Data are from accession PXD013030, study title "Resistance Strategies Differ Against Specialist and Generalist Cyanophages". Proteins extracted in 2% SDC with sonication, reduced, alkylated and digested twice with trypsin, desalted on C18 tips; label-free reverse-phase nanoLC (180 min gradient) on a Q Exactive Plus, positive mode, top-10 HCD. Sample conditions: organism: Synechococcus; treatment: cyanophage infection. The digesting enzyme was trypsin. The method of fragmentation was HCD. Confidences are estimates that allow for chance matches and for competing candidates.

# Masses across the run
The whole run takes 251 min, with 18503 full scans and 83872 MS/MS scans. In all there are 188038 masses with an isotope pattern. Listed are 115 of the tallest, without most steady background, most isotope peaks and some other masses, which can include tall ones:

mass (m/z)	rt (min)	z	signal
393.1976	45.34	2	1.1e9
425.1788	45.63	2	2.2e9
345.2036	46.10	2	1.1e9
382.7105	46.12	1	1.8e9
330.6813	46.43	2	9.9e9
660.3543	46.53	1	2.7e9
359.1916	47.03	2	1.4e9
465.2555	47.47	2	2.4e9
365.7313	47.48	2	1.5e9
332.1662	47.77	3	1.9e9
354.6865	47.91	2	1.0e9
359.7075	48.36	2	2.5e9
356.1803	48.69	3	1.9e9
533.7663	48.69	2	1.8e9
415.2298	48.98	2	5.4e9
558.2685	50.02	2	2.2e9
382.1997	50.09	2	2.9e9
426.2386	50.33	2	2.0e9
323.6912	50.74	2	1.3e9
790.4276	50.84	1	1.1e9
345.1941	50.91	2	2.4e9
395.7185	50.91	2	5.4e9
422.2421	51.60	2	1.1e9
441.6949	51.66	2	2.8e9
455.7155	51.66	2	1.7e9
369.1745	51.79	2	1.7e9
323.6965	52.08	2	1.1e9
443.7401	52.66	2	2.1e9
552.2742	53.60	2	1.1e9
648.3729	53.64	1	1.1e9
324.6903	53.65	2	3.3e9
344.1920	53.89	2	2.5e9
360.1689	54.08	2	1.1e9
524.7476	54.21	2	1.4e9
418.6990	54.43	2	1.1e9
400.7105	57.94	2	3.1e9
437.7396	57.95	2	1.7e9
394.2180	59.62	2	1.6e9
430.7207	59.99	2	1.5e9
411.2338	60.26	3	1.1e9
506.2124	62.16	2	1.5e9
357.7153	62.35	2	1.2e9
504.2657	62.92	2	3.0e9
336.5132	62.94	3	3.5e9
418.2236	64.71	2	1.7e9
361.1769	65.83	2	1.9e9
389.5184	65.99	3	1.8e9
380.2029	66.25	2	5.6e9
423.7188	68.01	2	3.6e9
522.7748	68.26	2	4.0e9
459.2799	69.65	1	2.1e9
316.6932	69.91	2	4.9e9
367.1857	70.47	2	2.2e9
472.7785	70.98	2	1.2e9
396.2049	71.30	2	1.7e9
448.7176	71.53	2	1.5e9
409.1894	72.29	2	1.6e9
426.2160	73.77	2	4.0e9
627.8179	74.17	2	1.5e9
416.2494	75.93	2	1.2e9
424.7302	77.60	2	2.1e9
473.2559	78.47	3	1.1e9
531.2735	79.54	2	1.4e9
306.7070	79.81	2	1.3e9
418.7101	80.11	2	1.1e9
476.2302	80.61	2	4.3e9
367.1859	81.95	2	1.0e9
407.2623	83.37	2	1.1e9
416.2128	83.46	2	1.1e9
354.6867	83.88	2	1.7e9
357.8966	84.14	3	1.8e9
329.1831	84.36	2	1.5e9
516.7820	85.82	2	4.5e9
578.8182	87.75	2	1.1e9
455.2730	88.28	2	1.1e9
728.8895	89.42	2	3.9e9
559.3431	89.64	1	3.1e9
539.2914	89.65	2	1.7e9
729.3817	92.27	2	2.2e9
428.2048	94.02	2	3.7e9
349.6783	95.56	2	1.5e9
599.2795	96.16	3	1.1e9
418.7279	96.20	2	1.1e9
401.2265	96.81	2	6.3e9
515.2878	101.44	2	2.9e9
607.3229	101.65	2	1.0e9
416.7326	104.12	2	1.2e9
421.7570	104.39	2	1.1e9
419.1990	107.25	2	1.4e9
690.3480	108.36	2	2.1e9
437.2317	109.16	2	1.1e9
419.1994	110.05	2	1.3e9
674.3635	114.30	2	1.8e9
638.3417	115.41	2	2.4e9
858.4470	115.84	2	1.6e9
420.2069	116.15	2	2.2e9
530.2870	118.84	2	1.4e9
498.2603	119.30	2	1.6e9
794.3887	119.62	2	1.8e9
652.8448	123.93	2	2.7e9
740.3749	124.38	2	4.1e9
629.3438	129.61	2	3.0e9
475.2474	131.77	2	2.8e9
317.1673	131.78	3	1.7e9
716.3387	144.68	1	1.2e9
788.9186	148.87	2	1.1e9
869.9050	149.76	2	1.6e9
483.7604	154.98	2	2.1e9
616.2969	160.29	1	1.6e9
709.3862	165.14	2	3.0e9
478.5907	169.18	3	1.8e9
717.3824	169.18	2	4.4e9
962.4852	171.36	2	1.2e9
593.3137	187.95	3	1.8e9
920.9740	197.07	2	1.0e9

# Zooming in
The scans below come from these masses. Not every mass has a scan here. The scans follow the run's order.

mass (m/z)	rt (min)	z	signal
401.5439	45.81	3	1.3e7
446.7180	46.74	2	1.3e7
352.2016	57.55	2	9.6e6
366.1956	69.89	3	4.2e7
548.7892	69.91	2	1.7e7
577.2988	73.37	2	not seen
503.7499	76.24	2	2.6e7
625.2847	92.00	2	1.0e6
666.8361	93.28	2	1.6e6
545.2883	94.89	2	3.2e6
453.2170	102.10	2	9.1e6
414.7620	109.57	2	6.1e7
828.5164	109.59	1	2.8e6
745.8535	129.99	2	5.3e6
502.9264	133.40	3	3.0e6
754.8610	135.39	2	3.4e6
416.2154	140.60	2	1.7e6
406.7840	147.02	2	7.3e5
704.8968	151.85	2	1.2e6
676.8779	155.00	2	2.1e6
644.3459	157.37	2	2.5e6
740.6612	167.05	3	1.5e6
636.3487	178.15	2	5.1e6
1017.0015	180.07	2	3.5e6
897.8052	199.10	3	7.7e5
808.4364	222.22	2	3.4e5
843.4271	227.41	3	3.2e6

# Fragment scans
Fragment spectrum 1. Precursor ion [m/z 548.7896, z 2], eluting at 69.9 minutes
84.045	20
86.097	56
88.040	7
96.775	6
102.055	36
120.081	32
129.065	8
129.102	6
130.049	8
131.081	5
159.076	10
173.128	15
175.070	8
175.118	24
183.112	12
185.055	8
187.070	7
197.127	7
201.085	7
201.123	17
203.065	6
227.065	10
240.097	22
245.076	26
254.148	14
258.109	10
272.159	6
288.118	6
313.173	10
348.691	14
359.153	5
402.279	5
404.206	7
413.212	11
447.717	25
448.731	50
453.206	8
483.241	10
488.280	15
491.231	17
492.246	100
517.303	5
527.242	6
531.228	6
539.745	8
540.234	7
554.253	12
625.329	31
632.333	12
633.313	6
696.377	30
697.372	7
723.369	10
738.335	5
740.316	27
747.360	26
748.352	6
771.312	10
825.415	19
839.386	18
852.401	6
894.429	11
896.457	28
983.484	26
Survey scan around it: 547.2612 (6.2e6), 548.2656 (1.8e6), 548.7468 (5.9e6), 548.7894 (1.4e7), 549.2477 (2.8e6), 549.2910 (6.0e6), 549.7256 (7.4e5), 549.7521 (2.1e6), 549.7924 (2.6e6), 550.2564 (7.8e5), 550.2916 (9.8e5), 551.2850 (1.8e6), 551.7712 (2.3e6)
Fragment ions: 84.045 -> E-H2O immonium | 86.097 -> L/I immonium | 102.055 -> E immonium | 131.081 -> internal SA-CO | 159.076 -> internal SA | 173.128 -> a2 | 175.118 -> y1 | 183.112 -> b2-H2O | 201.085 -> internal AE | 201.123 -> b2 | 254.148 -> b3-H2O | 272.159 -> b3 | 288.118 -> internal SAE | 313.173 -> y5++ | 348.691 -> y6++ | 359.153 -> internal SAEA | 404.206 -> y7-H2O++ | 413.212 -> y7++ | 448.731 -> y8++ | 483.241 -> y9-H2O++ | 488.280 -> y4 | 492.246 -> y9++ | 696.377 -> y6 | 738.335 -> b7 | 825.415 -> y7 | 896.457 -> y8 | 983.484 -> y9
Shortlist:
  ISAEAHELAR - 0.99
Probably mixed in: EQVDATYDR (2+, m/z 548.75): 258.109 -> b2 | 453.206 -> y3 | 554.253 -> y4 | 740.316 -> y6 | 839.386 -> y7

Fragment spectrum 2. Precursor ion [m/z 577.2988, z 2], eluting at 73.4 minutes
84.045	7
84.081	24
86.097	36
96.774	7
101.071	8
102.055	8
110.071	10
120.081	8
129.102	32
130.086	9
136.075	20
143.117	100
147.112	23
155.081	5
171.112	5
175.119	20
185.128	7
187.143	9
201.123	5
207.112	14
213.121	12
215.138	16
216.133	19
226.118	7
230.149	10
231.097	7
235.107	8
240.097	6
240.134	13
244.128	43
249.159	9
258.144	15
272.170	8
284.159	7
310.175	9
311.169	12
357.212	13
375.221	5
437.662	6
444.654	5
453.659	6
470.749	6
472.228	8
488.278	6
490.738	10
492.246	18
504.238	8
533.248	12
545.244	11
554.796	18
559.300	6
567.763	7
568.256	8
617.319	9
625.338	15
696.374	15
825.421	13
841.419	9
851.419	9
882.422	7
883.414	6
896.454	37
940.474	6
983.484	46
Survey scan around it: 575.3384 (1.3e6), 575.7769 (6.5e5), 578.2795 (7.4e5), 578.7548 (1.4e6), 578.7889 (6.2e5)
Compared with scan 1, this peptide measures about 57.02 Da heavier. Recurring here: that scan's y1, y4, y6, y7, y8, y9 and y9++. Moved by the same mass: that scan's b2 to 258.144.
Fragment ions: 84.045 -> E-H2O immonium | 86.097 -> L/I immonium | 102.055 -> E immonium | 110.071 -> H immonium | 143.117 -> a1 | 171.112 -> b1 | 175.119 -> y1 | 185.128 -> internal LA | 230.149 -> a2 | 240.134 -> b2-H2O | 258.144 -> b2 | 311.169 -> b3-H2O | 488.278 -> y4 | 492.246 -> y9++ | 625.338 -> y5 | 696.374 -> y6 | 825.421 -> y7 | 896.454 -> y8 | 983.484 -> y9
Shortlist:
  (cam)-ISAEAHELAR - 0.75
  something unlisted - 0.25

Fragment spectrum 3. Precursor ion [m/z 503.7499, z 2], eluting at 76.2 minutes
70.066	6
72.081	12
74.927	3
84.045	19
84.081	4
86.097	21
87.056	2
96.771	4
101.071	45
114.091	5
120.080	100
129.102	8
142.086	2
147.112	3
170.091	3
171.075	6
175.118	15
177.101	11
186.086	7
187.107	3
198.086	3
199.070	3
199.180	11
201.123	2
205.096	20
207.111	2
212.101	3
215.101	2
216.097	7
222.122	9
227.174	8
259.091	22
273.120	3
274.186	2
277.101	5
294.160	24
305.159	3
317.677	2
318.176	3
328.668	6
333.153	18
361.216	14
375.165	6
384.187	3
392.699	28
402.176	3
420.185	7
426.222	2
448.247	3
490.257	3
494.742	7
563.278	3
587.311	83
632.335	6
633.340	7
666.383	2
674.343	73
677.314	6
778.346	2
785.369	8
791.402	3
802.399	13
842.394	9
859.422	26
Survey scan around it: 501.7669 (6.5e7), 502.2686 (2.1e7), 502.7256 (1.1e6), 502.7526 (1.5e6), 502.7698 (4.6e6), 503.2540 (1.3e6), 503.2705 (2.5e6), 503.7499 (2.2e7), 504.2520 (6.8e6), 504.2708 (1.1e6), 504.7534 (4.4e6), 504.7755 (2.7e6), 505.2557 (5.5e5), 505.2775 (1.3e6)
Fragment ions: 70.066 -> P immonium | 72.081 -> V immonium | 84.045 -> E-H2O immonium | 101.071 -> Q immonium | 120.080 -> F immonium | 175.118 -> y1 | 177.101 -> a2 | 186.086 -> internal GQ | 187.107 -> internal SV | 198.086 -> internal QS-H2O | 205.096 -> b2 | 216.097 -> internal QS | 273.120 -> internal GQS | 274.186 -> y2 | 294.160 -> y5++ | 305.159 -> a3 | 328.668 -> y6-H2O++ | 333.153 -> b3 | 361.216 -> y3 | 392.699 -> y7-H2O++ | 402.176 -> b4-H2O | 420.185 -> b4 | 490.257 -> y4 | 494.742 -> precursor-H2O++ | 587.311 -> y5 | 674.343 -> y6 | 785.369 -> y7-NH3 | 802.399 -> y7 | 842.394 -> y8-NH3 | 859.422 -> y8
Shortlist:
  FGQSPESVR - 0.99

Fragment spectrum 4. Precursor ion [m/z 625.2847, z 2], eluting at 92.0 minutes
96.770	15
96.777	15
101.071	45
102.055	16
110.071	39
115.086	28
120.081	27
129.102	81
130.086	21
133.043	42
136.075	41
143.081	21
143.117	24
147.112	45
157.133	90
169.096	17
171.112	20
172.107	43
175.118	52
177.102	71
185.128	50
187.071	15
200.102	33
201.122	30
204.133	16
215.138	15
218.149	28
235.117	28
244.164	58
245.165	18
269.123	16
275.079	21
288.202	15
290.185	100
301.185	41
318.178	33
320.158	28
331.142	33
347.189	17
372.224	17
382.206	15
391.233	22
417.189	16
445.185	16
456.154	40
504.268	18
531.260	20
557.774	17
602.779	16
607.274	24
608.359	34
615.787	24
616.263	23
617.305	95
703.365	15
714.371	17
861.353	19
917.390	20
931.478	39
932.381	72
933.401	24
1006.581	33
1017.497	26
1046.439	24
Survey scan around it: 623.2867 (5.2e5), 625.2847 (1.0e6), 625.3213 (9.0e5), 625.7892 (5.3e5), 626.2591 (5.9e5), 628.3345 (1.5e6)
Fragment ions: 120.081 -> F immonium | 129.102 -> y1-H2O | 130.086 -> y1-NH3 | 147.112 -> y1 | 177.102 -> a1 | 204.133 -> y2 | 290.185 -> a2 | 301.185 -> y3 | 318.178 -> b2 | 372.224 -> y4 | 861.353 -> y9 | 932.381 -> y10 | 1046.439 -> b10
Shortlist:
  (cam)-FLADSDGDAPGK - 0.70
  something unlisted - 0.30

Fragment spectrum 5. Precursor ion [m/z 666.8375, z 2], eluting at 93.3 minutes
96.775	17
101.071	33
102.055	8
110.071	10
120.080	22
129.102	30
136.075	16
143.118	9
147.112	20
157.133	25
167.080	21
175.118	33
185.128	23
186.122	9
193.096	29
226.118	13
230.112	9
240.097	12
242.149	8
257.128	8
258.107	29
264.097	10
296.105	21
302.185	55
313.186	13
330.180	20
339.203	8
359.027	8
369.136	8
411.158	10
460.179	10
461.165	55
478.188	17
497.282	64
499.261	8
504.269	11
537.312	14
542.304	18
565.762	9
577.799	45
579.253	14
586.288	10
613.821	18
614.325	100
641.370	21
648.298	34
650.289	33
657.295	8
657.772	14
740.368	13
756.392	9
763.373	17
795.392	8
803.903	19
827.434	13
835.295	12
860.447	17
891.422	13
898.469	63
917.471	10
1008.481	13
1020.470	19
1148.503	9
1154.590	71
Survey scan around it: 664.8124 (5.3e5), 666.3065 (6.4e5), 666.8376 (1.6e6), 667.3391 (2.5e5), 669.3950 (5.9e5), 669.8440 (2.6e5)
Fragment ions: no assignments
Shortlist: no confident match

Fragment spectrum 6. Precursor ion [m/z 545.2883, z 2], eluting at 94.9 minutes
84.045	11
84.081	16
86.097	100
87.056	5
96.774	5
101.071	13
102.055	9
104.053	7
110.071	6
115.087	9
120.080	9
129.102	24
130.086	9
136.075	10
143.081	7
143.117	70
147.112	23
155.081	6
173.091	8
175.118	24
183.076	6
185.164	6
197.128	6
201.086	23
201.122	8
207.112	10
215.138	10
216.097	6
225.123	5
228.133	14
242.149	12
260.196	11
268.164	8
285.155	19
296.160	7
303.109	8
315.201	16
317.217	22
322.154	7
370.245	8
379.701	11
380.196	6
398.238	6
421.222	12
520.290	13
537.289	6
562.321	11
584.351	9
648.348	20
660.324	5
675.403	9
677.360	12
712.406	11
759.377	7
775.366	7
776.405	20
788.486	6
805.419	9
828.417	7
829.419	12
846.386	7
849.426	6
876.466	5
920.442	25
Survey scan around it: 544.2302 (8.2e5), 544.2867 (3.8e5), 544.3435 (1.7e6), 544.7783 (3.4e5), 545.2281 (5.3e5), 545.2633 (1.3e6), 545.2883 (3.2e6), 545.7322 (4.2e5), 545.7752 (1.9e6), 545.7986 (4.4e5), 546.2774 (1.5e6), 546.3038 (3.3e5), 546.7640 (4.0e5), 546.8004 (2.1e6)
Fragment ions: 84.081 -> K-NH3 immonium | 86.097 -> L/I immonium | 87.056 -> N immonium | 120.080 -> F immonium | 129.102 -> y1-H2O | 130.086 -> y1-NH3 | 143.117 -> a1 | 147.112 -> y1 | 201.122 -> y2-NH3 | 216.097 -> internal GAS | 285.155 -> b2 | 315.201 -> y3 | 677.360 -> y7 | 775.366 -> b8 | 805.419 -> y9
Shortlist:
  (cam)-LNGAGASFPAK - 0.25
  something unlisted - 0.75

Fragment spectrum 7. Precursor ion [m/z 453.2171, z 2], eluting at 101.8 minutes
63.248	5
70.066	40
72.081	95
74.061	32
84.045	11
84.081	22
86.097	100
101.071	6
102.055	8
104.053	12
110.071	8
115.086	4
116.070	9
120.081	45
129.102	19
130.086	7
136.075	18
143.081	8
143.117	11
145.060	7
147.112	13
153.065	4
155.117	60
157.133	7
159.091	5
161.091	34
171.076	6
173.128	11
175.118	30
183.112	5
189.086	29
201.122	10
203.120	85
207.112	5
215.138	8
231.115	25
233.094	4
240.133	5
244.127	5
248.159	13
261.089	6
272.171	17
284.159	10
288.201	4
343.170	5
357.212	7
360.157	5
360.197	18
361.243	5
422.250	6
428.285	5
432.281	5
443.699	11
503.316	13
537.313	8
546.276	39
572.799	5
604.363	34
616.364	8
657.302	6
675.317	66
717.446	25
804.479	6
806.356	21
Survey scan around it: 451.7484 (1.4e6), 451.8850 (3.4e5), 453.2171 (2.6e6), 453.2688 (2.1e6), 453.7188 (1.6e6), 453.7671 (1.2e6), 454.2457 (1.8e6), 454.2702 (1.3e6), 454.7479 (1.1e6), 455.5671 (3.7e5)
Fragment ions: 72.081 -> V immonium | 84.045 -> E-H2O immonium | 101.071 -> Q immonium | 102.055 -> E immonium | 104.053 -> M immonium | 159.091 -> W immonium | 175.118 -> y1 | 203.120 -> a2 | 231.115 -> b2 | 343.170 -> y3-NH3 | 360.157 -> b3 | 360.197 -> y3 | 546.276 -> y4 | 657.302 -> y5-H2O | 675.317 -> y5 | 806.356 -> y6
Shortlist:
  VMEWGQR - 0.99

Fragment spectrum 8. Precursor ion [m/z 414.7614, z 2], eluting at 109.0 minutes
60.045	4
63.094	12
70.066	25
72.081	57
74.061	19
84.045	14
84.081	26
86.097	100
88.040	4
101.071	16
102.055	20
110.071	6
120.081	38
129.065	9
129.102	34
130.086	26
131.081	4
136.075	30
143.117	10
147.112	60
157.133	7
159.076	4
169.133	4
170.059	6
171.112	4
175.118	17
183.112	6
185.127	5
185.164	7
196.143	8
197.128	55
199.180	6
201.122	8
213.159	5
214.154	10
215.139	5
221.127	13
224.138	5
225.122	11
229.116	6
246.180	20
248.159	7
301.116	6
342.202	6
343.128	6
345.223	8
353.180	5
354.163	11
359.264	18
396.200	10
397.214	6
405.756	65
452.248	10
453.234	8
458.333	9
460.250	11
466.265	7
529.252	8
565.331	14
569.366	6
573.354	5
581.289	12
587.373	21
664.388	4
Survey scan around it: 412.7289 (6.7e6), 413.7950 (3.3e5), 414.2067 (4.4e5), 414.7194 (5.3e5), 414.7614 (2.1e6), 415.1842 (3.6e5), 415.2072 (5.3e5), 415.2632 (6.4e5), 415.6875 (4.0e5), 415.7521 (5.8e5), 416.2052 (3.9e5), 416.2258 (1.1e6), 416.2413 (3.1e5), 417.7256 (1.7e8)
Fragment ions: 72.081 -> V immonium | 84.045 -> E-H2O immonium | 84.081 -> K-NH3 immonium | 86.097 -> L/I immonium | 101.071 -> a1 | 102.055 -> E immonium | 129.102 -> y1-H2O | 130.086 -> y1-NH3 | 147.112 -> y1 | 185.164 -> internal VL-CO | 201.122 -> internal EV-CO | 213.159 -> internal VL | 214.154 -> a2 | 224.138 -> b2-H2O | 225.122 -> b2-NH3 | 229.116 -> internal EV | 246.180 -> y2 | 342.202 -> internal IEV | 353.180 -> b3-H2O | 354.163 -> b3-NH3 | 359.264 -> y3 | 405.756 -> precursor-H2O++ | 452.248 -> b4-H2O | 453.234 -> b4-NH3 | 458.333 -> y4 | 565.331 -> b5-H2O | 569.366 -> y5-H2O | 587.373 -> y5
Shortlist:
  QIEVLVK - 0.99

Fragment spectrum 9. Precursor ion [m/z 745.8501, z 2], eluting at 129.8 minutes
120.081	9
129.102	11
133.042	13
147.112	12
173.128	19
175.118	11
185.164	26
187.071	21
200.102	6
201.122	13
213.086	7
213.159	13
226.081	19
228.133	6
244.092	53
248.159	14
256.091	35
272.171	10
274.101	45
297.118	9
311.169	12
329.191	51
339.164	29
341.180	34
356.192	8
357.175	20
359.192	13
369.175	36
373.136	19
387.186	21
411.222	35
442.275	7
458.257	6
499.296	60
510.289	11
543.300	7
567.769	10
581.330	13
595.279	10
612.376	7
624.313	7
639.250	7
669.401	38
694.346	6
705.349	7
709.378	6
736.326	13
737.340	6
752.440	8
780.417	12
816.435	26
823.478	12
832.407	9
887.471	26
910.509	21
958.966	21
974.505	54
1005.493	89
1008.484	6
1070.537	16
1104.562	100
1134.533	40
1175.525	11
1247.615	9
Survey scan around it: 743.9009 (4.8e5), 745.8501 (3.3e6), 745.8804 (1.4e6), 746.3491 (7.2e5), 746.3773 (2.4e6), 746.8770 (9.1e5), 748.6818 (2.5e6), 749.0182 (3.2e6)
Fragment ions: 133.042 -> C(cam) immonium | 175.118 -> y1 | 226.081 -> b2-H2O | 228.133 -> internal GIG | 244.092 -> b2 | 272.171 -> y2 | 329.191 -> y3 | 339.164 -> b3-H2O | 357.175 -> b3 | 442.275 -> y4 | 499.296 -> y5 | 567.769 -> y11++ | 612.376 -> y6 | 624.313 -> y12++ | 669.401 -> y7 | 737.340 -> precursor-NH3++ | 752.440 -> y8-CH4SO | 816.435 -> y8 | 823.478 -> y9-CH4SO | 887.471 -> y9 | 910.509 -> y10-CH4SO | 974.505 -> y10 | 1070.537 -> y11-CH4SO | 1134.533 -> y11 | 1247.615 -> y12
Shortlist:
  ENLC(cam)SAM(ox)GIGIGPR - 0.90

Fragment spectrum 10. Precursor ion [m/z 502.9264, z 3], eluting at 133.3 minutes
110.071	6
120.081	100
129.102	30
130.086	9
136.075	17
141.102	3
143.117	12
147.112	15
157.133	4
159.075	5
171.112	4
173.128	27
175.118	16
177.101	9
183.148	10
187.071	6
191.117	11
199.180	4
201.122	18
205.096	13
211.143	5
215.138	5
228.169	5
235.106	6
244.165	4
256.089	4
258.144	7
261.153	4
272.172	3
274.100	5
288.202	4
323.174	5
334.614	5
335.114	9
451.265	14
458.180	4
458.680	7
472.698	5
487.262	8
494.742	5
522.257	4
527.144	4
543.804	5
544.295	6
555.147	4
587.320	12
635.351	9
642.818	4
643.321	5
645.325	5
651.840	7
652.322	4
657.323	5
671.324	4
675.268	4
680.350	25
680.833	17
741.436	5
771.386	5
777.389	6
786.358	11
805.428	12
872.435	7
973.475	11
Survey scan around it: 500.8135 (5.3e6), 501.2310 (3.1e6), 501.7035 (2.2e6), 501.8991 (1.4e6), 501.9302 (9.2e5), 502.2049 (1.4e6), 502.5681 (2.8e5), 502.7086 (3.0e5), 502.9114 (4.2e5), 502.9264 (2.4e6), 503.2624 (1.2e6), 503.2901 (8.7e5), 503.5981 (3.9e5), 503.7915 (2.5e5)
Fragment ions: 120.081 -> F immonium | 129.102 -> y1-H2O | 130.086 -> y1-NH3 | 147.112 -> y1 | 177.101 -> a2 | 205.096 -> b2 | 256.089 -> internal GES-H2O | 261.153 -> y2 | 274.100 -> internal GES | 487.262 -> y8++ | 522.257 -> b10-NH3++ | 543.804 -> y9++ | 587.320 -> y10++ | 643.321 -> y11-NH3++ | 651.840 -> y11++ | 680.350 -> y12++ | 680.833 -> b12++
Shortlist:
  FGESLTTARPWNK - 0.99

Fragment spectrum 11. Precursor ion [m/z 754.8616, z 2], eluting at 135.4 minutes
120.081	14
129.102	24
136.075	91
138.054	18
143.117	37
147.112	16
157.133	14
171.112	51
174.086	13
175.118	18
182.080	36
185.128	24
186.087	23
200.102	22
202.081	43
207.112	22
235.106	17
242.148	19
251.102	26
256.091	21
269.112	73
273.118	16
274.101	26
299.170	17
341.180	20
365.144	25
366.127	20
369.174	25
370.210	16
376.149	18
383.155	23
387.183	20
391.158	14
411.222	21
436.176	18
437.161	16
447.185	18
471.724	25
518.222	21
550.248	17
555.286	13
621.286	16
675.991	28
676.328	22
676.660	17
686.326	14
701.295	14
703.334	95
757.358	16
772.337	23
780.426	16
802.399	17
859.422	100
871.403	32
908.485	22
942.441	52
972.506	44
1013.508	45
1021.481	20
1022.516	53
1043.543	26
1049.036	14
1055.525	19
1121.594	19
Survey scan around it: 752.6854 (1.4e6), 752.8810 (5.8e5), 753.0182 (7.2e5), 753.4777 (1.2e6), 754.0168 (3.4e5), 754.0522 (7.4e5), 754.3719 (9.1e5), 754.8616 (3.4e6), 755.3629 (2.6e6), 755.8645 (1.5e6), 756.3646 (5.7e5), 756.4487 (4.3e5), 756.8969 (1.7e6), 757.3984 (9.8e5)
Fragment ions: 136.075 -> Y immonium | 143.117 -> a2 | 171.112 -> b2 | 182.080 -> y1 | 242.148 -> b3 | 251.102 -> y2-H2O | 269.112 -> y2 | 273.118 -> internal ANS | 299.170 -> internal VAQ | 365.144 -> y3-H2O | 366.127 -> y3-NH3 | 370.210 -> b4 | 383.155 -> y3 | 436.176 -> y4-H2O | 437.161 -> y4-NH3 | 550.248 -> y5-NH3 | 555.286 -> b6 | 621.286 -> y6-NH3 | 772.337 -> b8 | 871.403 -> b9 | 942.441 -> b10 | 1055.525 -> b11
Shortlist:
  AVAQGQC(cam)GVALANSY - 0.99

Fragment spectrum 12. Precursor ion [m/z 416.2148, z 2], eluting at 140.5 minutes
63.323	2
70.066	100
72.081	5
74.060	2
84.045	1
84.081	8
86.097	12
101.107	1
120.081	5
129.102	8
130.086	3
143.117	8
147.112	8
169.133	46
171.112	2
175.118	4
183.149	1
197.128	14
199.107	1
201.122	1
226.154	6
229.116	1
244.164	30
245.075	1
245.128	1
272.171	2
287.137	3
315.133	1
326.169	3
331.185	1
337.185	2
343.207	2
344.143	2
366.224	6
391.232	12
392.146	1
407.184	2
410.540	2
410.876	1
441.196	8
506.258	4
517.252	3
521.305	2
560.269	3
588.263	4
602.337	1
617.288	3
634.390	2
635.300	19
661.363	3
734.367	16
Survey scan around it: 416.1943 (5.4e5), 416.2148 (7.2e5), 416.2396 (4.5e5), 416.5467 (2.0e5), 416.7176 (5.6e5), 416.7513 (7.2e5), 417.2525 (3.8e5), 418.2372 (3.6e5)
Fragment ions: 70.066 -> P immonium | 72.081 -> V immonium | 84.045 -> E-H2O immonium | 84.081 -> K-NH3 immonium | 101.107 -> K immonium | 120.081 -> F immonium | 129.102 -> y1-H2O | 130.086 -> y1-NH3 | 147.112 -> y1 | 169.133 -> a2 | 197.128 -> b2 | 201.122 -> internal VE-CO | 226.154 -> y2-H2O | 229.116 -> internal VE | 244.164 -> y2 | 245.075 -> internal ED | 245.128 -> internal FP | 326.169 -> b3 | 344.143 -> internal VED | 391.232 -> y3 | 392.146 -> internal EDF | 441.196 -> b4 | 506.258 -> y4 | 560.269 -> a5 | 588.263 -> b5 | 617.288 -> y5-H2O | 635.300 -> y5 | 734.367 -> y6
Shortlist:
  PVEDFPK - 0.99

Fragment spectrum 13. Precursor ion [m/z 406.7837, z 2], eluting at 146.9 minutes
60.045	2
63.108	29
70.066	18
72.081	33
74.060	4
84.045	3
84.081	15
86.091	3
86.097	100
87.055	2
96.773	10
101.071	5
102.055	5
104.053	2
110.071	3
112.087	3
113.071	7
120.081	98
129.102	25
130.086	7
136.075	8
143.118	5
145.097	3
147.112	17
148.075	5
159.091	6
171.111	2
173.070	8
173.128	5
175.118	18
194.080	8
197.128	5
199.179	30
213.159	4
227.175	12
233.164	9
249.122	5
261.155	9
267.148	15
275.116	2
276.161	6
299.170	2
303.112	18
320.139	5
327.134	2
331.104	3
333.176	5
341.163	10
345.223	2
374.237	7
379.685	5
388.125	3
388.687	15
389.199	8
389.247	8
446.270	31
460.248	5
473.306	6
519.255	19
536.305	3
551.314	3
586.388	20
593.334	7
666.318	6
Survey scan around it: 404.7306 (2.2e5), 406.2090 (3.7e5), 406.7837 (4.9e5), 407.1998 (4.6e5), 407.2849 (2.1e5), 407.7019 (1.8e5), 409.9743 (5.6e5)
Fragment ions: 72.081 -> V immonium | 84.081 -> K-NH3 immonium | 86.097 -> L/I immonium | 87.055 -> N immonium | 129.102 -> y1-H2O | 130.086 -> y1-NH3 | 147.112 -> y1 | 199.179 -> a2 | 227.175 -> b2 | 261.155 -> y2 | 374.237 -> y3 | 473.306 -> y4 | 586.388 -> y5
Shortlist:
  LLLVLNK - 0.50
  ILIVINK - 0.50

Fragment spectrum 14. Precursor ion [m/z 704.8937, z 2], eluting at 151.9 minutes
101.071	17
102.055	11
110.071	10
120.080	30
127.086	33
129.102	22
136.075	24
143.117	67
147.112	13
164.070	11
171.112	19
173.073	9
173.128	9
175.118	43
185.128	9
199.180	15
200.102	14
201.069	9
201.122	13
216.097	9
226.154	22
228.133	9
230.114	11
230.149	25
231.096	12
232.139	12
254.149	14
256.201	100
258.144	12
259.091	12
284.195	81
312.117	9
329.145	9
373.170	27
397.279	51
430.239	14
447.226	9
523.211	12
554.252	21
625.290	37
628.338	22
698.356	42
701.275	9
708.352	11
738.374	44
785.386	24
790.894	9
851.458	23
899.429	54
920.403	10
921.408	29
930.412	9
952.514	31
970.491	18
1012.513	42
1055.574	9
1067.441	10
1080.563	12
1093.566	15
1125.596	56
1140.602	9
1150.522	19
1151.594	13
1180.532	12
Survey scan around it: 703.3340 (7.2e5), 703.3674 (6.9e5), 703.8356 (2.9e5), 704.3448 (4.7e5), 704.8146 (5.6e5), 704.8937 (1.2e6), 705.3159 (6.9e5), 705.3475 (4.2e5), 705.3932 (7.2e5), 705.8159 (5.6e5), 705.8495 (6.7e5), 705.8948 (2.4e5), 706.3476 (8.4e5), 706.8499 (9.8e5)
Fragment ions: 143.117 -> a1 | 171.112 -> b1 | 175.118 -> y1 | 228.133 -> internal LN | 232.139 -> y2 | 256.201 -> a2 | 284.195 -> b2 | 397.279 -> b3 | 430.239 -> y4 | 698.356 -> y7 | 785.386 -> y8 | 899.429 -> y9 | 1012.513 -> y10 | 1125.596 -> y11
Shortlist:
  (cam)-LLLLNSPGNPTGR - 0.85
  something unlisted - 0.15

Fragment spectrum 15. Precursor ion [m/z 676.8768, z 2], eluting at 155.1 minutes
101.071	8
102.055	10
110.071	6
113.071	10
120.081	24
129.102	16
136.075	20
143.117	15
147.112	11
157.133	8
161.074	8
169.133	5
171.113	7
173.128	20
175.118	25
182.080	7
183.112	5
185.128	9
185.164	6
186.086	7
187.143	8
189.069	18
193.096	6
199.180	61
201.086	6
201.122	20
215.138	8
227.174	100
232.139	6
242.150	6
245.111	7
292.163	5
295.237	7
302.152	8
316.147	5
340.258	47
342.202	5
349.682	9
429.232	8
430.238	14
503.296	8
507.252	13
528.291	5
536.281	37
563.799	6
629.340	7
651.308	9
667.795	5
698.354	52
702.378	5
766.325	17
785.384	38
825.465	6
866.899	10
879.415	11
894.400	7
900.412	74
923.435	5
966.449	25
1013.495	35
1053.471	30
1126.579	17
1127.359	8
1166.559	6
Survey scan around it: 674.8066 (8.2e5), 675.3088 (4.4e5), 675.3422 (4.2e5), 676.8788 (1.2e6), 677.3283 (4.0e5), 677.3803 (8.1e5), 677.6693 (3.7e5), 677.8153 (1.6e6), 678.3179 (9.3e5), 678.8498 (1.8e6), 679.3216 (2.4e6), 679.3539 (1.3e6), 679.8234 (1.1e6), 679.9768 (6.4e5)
Relative to scan 14, the neutral mass is about 56.03 Da lighter. Shared peaks include scan 14's y1, y2, y4, y7 and y8.
Fragment ions: 175.118 -> y1 | 199.180 -> a2 | 227.174 -> b2 | 232.139 -> y2 | 316.147 -> internal LN(deam)S | 340.258 -> b3 | 342.202 -> internal LLN(deam) | 349.682 -> y7++ | 429.232 -> internal LLN(deam)S | 430.238 -> y4 | 507.252 -> y10++ | 563.799 -> y11++ | 698.354 -> y7 | 785.384 -> y8 | 900.412 -> y9 | 1013.495 -> y10 | 1126.579 -> y11
Shortlist:
  LLLLN(deam)SPGNPTGR - 0.99

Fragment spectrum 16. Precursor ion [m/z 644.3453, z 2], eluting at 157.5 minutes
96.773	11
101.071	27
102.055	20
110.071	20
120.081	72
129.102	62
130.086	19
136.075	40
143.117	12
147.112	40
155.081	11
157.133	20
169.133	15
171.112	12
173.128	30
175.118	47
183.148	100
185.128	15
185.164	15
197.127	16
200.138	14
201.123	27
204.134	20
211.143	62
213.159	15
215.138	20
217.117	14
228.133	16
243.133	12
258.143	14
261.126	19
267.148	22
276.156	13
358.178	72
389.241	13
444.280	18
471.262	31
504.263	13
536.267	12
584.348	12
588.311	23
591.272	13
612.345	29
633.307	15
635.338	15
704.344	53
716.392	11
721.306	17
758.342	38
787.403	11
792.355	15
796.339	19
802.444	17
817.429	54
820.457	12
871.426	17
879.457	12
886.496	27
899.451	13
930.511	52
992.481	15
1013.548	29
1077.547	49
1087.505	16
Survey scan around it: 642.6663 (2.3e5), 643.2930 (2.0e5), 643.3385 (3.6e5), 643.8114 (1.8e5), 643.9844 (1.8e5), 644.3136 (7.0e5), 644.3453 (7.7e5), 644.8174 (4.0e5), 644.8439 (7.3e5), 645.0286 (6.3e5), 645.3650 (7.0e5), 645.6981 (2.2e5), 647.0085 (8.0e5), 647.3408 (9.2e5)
Fragment ions: 102.055 -> E immonium | 129.102 -> y1-H2O | 130.086 -> y1-NH3 | 147.112 -> y1 | 183.148 -> a2 | 211.143 -> b2 | 258.143 -> y2-H2O | 276.156 -> y2 | 358.178 -> b3 | 389.241 -> y3 | 471.262 -> b4 | 504.263 -> y4 | 584.348 -> b5 | 612.345 -> precursor-CH4SO++ | 633.307 -> y5 | 635.338 -> precursor-H2O++ | 704.344 -> y6 | 817.429 -> y7 | 899.451 -> b8 | 930.511 -> y8 | 1013.548 -> y9-CH4SO | 1077.547 -> y9
Shortlist:
  PLM(ox)IIAEDIEK - 0.99

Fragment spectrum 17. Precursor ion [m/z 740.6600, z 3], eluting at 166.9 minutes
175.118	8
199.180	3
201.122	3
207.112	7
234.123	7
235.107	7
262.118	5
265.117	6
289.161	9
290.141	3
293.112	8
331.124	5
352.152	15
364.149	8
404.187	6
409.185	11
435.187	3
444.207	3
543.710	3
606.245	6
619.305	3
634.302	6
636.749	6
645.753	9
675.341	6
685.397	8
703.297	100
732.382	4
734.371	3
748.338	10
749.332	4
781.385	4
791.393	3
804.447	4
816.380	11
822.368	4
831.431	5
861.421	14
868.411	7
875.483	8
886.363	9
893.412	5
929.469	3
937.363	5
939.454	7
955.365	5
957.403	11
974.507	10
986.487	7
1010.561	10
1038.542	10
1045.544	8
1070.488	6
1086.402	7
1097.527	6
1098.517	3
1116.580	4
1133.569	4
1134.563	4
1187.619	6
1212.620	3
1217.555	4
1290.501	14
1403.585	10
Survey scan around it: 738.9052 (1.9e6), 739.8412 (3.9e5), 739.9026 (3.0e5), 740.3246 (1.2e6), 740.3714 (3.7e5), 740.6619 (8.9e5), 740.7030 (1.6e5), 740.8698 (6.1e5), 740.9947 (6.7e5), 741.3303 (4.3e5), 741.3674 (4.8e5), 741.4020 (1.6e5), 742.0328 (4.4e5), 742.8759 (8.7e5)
Fragment ions: 175.118 -> y1 | 289.161 -> y3 | 352.152 -> y7++ | 404.187 -> y4 | 543.710 -> b10++ | 606.245 -> y6 | 636.749 -> b12-H2O++ | 645.753 -> b12++ | 703.297 -> y7 | 816.380 -> y8 | 929.469 -> y9 | 937.363 -> b9-H2O | 955.365 -> b9 | 986.487 -> y10 | 1086.402 -> b10 | 1290.501 -> b12 | 1403.585 -> b13
Shortlist:
  AGESHEDQTMFGLIPSDDGGR selected as M+1 - 0.99

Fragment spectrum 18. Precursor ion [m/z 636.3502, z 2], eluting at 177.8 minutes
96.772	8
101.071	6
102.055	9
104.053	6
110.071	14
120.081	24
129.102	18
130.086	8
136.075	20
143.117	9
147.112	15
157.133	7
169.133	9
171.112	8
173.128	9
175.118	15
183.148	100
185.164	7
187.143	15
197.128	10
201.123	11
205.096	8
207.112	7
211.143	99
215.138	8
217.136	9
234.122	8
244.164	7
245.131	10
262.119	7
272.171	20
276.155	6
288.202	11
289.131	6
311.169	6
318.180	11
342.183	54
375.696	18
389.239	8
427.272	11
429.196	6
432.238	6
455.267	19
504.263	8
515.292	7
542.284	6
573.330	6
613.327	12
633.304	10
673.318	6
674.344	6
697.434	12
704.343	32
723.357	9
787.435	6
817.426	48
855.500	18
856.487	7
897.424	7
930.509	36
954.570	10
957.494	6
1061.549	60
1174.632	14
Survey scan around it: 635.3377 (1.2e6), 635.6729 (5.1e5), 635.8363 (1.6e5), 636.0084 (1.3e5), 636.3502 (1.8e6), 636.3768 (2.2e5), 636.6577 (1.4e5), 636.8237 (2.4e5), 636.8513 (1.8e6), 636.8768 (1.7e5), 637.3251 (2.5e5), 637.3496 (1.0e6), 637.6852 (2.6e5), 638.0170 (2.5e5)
Against scan 16, the neutral mass is about 15.99 Da lighter. Recurring here: scan 16's y1, y2, y3, y4, y5, y6, y7 and y8. Shifted by that mass: that scan's b3 to 342.183, b4 to 455.267, y9 to 1061.549.
Fragment ions: 102.055 -> E immonium | 104.053 -> M immonium | 129.102 -> y1-H2O | 130.086 -> y1-NH3 | 147.112 -> y1 | 183.148 -> a2 | 211.143 -> b2 | 217.136 -> internal LM-CO | 245.131 -> internal LM | 276.155 -> y2 | 342.183 -> b3 | 389.239 -> y3 | 427.272 -> a4 | 429.196 -> internal IAED | 455.267 -> b4 | 504.263 -> y4 | 633.304 -> y5 | 704.343 -> y6 | 817.426 -> y7 | 930.509 -> y8 | 1061.549 -> y9 | 1174.632 -> y10
Shortlist:
  PLMIIAEDIEK - 0.99

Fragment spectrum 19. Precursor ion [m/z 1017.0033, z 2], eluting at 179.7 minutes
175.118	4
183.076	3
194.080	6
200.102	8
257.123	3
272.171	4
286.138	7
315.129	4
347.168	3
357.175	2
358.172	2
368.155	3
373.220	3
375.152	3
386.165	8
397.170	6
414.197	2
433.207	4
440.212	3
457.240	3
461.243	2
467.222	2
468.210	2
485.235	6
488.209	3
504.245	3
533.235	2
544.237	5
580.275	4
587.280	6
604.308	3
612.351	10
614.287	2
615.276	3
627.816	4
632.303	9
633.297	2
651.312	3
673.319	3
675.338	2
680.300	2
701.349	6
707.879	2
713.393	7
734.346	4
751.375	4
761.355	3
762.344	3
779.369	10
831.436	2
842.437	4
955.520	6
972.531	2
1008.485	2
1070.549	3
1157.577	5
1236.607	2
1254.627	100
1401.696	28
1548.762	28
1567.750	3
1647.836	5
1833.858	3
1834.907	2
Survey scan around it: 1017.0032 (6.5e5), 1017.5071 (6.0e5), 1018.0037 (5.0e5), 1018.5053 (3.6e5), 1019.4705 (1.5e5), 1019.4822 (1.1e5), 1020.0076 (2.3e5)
Fragment ions: 175.118 -> y1 | 183.076 -> b2-NH3 | 200.102 -> b2 | 257.123 -> b3 | 272.171 -> y2 | 286.138 -> internal GEV | 315.129 -> internal QGE | 358.172 -> a4 | 368.155 -> b4-H2O | 373.220 -> y3 | 386.165 -> b4 | 414.197 -> internal QGEV | 433.207 -> internal GEVF | 457.240 -> a5 | 467.222 -> b5-H2O | 468.210 -> b5-NH3 | 485.235 -> b5 | 604.308 -> a6 | 612.351 -> y6 | 614.287 -> b6-H2O | 615.276 -> b6-NH3 | 627.816 -> y12++ | 632.303 -> b6 | 701.349 -> y13++ | 713.393 -> y7 | 751.375 -> a7 | 761.355 -> b7-H2O | 762.344 -> b7-NH3 | 779.369 -> b7 | 842.437 -> y8 | 955.520 -> y9 | 1008.485 -> precursor-NH3++ | 1070.549 -> y10 | 1157.577 -> y11 | 1236.607 -> y12-H2O | 1254.627 -> y12 | 1401.696 -> y13 | 1548.762 -> y14 | 1647.836 -> y15
Shortlist:
  AQGEVFFPSDLETPAATPR - 0.99

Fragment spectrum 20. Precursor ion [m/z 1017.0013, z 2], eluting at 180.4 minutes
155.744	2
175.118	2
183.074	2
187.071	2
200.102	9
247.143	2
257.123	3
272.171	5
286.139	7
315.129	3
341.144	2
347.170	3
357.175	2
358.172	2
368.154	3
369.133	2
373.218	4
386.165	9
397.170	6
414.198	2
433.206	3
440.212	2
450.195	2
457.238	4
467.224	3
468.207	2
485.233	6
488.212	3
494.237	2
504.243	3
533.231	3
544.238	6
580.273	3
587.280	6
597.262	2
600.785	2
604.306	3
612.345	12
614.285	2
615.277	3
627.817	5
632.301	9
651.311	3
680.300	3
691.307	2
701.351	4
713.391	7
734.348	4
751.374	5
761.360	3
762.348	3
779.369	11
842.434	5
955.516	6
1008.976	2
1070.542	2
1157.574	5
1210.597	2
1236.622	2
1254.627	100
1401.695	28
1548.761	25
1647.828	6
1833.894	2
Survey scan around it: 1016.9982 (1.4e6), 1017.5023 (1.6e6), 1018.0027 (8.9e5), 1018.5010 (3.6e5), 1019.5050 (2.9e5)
The same precursor as scan 19. The peaks in common include scan 19's y10, y11, y12, y12++, y13, y13++, y14 and y15.
Fragment ions: 175.118 -> y1 | 183.074 -> b2-NH3 | 187.071 -> internal GE | 200.102 -> b2 | 247.143 -> internal VF | 257.123 -> b3 | 272.171 -> y2 | 286.139 -> internal GEV | 315.129 -> internal QGE | 358.172 -> a4 | 368.154 -> b4-H2O | 373.218 -> y3 | 386.165 -> b4 | 414.198 -> internal QGEV | 433.206 -> internal GEVF | 457.238 -> a5 | 467.224 -> b5-H2O | 468.207 -> b5-NH3 | 485.233 -> b5 | 604.306 -> a6 | 612.345 -> y6 | 614.285 -> b6-H2O | 615.277 -> b6-NH3 | 627.817 -> y12++ | 632.301 -> b6 | 701.351 -> y13++ | 713.391 -> y7 | 751.374 -> a7 | 761.360 -> b7-H2O | 762.348 -> b7-NH3 | 779.369 -> b7 | 842.434 -> y8 | 955.516 -> y9 | 1070.542 -> y10 | 1157.574 -> y11 | 1236.622 -> y12-H2O | 1254.627 -> y12 | 1401.695 -> y13 | 1548.761 -> y14 | 1647.828 -> y15 | 1833.894 -> y17
Shortlist:
  AQGEVFFPSDLETPAATPR - 0.99

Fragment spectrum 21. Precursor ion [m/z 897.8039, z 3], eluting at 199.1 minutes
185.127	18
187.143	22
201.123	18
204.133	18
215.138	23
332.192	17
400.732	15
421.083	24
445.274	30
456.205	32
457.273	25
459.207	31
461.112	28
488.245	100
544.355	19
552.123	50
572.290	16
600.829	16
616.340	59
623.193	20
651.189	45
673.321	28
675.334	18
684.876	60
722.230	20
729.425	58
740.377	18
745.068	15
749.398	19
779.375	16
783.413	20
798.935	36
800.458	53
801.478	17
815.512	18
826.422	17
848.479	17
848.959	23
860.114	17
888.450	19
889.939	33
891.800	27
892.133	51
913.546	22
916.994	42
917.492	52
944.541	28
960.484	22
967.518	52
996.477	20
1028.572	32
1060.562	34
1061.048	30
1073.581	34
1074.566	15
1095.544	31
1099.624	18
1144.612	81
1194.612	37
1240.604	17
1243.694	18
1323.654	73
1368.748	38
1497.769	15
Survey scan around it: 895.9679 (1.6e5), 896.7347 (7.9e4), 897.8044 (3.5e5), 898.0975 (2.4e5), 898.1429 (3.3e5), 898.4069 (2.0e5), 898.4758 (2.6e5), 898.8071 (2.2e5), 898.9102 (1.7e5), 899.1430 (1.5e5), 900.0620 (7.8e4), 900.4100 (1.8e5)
Fragment ions: 185.127 -> internal LA | 187.143 -> a2 | 215.138 -> b2 | 400.732 -> y7++ | 456.205 -> internal PATAD | 457.273 -> y8++ | 459.207 -> b4 | 488.245 -> y4 | 572.290 -> b5 | 600.829 -> y11++ | 616.340 -> y5 | 684.876 -> y13++ | 729.425 -> y6 | 749.398 -> y14++ | 783.413 -> y21+++ | 798.935 -> y15++ | 800.458 -> y7 | 826.422 -> y22+++ | 860.114 -> y23+++ | 889.939 -> b16++ | 891.800 -> precursor-H2O+++ | 892.133 -> precursor-NH3+++ | 913.546 -> y8 | 916.994 -> y17++ | 917.492 -> y17++ M+1 | 967.518 -> y18++ | 996.477 -> b8 | 1028.572 -> y9 | 1060.562 -> y19++ | 1095.544 -> b9 | 1194.612 -> b10 | 1323.654 -> b11 | 1368.748 -> y13
Shortlist:
  ITEDLWTHVVEPATADLALKPSRE - 0.99

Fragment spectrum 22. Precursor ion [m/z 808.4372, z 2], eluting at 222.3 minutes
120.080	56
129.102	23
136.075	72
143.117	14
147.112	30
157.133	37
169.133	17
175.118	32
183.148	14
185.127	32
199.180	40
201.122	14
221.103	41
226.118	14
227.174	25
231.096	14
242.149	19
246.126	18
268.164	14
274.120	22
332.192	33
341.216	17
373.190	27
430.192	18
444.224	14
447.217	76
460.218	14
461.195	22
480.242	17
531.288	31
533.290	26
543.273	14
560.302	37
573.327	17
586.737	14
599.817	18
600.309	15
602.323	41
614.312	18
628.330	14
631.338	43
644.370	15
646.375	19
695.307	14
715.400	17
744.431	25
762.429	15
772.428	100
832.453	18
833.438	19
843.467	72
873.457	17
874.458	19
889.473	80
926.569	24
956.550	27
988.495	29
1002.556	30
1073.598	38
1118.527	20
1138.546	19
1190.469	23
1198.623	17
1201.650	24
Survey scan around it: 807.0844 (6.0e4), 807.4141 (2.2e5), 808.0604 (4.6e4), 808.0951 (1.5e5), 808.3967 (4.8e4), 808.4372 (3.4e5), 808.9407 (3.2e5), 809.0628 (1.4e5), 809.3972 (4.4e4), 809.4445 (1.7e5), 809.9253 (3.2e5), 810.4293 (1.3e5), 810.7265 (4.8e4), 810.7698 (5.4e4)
Fragment ions: 129.102 -> y1-H2O | 147.112 -> y1 | 157.133 -> a2 | 185.127 -> b2 | 242.149 -> internal ALG | 268.164 -> b3-H2O | 430.192 -> internal TEQA | 444.224 -> internal GWIS | 533.290 -> y5 | 543.273 -> b5 | 614.312 -> b6 | 646.375 -> y6 | 832.453 -> y7 | 889.473 -> y8 | 1002.556 -> y9 | 1073.598 -> y10 | 1201.650 -> y11
Shortlist:
  ALTEQALGWISGELK - 0.99

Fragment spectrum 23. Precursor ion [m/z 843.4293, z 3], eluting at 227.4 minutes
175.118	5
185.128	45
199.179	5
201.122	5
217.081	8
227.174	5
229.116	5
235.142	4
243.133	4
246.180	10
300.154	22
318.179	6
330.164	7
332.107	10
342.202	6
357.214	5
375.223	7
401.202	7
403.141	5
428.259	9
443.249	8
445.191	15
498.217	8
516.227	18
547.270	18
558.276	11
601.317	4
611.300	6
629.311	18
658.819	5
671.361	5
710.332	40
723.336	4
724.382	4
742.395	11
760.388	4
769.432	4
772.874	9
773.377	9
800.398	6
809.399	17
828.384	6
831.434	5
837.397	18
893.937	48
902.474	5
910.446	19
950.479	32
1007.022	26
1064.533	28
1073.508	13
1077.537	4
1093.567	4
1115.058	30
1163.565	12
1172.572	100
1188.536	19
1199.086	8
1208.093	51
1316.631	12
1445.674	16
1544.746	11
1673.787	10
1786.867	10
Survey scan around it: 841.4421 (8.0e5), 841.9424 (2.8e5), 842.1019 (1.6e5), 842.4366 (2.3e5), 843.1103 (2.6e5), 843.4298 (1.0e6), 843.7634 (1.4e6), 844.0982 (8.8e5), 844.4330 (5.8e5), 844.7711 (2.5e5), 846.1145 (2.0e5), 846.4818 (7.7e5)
Fragment ions: 185.128 -> b2 | 199.179 -> internal LI-CO | 201.122 -> internal TV | 217.081 -> internal DT | 227.174 -> internal LI | 229.116 -> internal DL | 243.133 -> internal LE | 246.180 -> y2 | 300.154 -> b3 | 330.164 -> internal TDL | 332.107 -> internal DTD | 342.202 -> internal DLI | 357.214 -> y3-H2O | 375.223 -> y3 | 401.202 -> b4 | 403.141 -> internal ADTD | 443.249 -> internal TDLI | 445.191 -> internal DTDL | 498.217 -> b5-H2O | 516.227 -> b5 | 547.270 -> y5 | 601.317 -> a6 | 611.300 -> b6-H2O | 629.311 -> b6 | 658.819 -> y11++ | 710.332 -> y6 | 723.336 -> y12++ | 724.382 -> b7-H2O | 742.395 -> b7 | 772.874 -> y13++ | 773.377 -> y13++ M+1 | 809.399 -> y7 | 828.384 -> y14-H2O++ | 837.397 -> y14++ | 893.937 -> y15++ | 910.446 -> y8 | 950.479 -> y16++ | 1007.022 -> y17++ | 1064.533 -> y18++ | 1073.508 -> y9 | 1115.058 -> y19++ | 1163.565 -> y20-H2O++ | 1172.572 -> y20++ | 1188.536 -> y10 | 1199.086 -> y21-H2O++ | 1208.093 -> y21++ | 1316.631 -> y11 | 1445.674 -> y12 | 1544.746 -> y13 | 1673.787 -> y14 | 1786.867 -> y15
Shortlist:
  LADTDLILEVEKDYTVYGDEVK - 0.99

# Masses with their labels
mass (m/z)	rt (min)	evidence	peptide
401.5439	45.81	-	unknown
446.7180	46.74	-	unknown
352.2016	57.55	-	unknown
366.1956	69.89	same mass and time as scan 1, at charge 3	ISAEAHELAR
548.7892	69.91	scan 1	ISAEAHELAR
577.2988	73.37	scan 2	(cam)-ISAEAHELAR (uncertain)
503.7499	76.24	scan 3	FGQSPESVR
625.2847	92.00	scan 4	(cam)-FLADSDGDAPGK (uncertain)
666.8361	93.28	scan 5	unknown
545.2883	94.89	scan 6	(cam)-LNGAGASFPAK (only a guess)
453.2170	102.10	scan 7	VMEWGQR
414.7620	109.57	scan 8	QIEVLVK
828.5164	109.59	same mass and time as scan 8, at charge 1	QIEVLVK
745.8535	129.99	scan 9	ENLC(cam)SAM(ox)GIGIGPR
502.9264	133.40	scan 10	FGESLTTARPWNK
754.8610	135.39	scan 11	AVAQGQC(cam)GVALANSY
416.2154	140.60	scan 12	PVEDFPK
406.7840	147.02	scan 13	LLLVLNK (I or L uncertain)
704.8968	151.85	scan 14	(cam)-LLLLNSPGNPTGR
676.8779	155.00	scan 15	LLLLN(deam)SPGNPTGR
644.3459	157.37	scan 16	PLM(ox)IIAEDIEK
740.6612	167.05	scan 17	AGESHEDQTMFGLIPSDDGGR selected as M+1
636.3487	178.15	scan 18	PLMIIAEDIEK
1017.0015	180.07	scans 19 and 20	AQGEVFFPSDLETPAATPR
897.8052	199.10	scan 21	ITEDLWTHVVEPATADLALKPSRE
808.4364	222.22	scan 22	ALTEQALGWISGELK
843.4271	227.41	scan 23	LADTDLILEVEKDYTVYGDEVK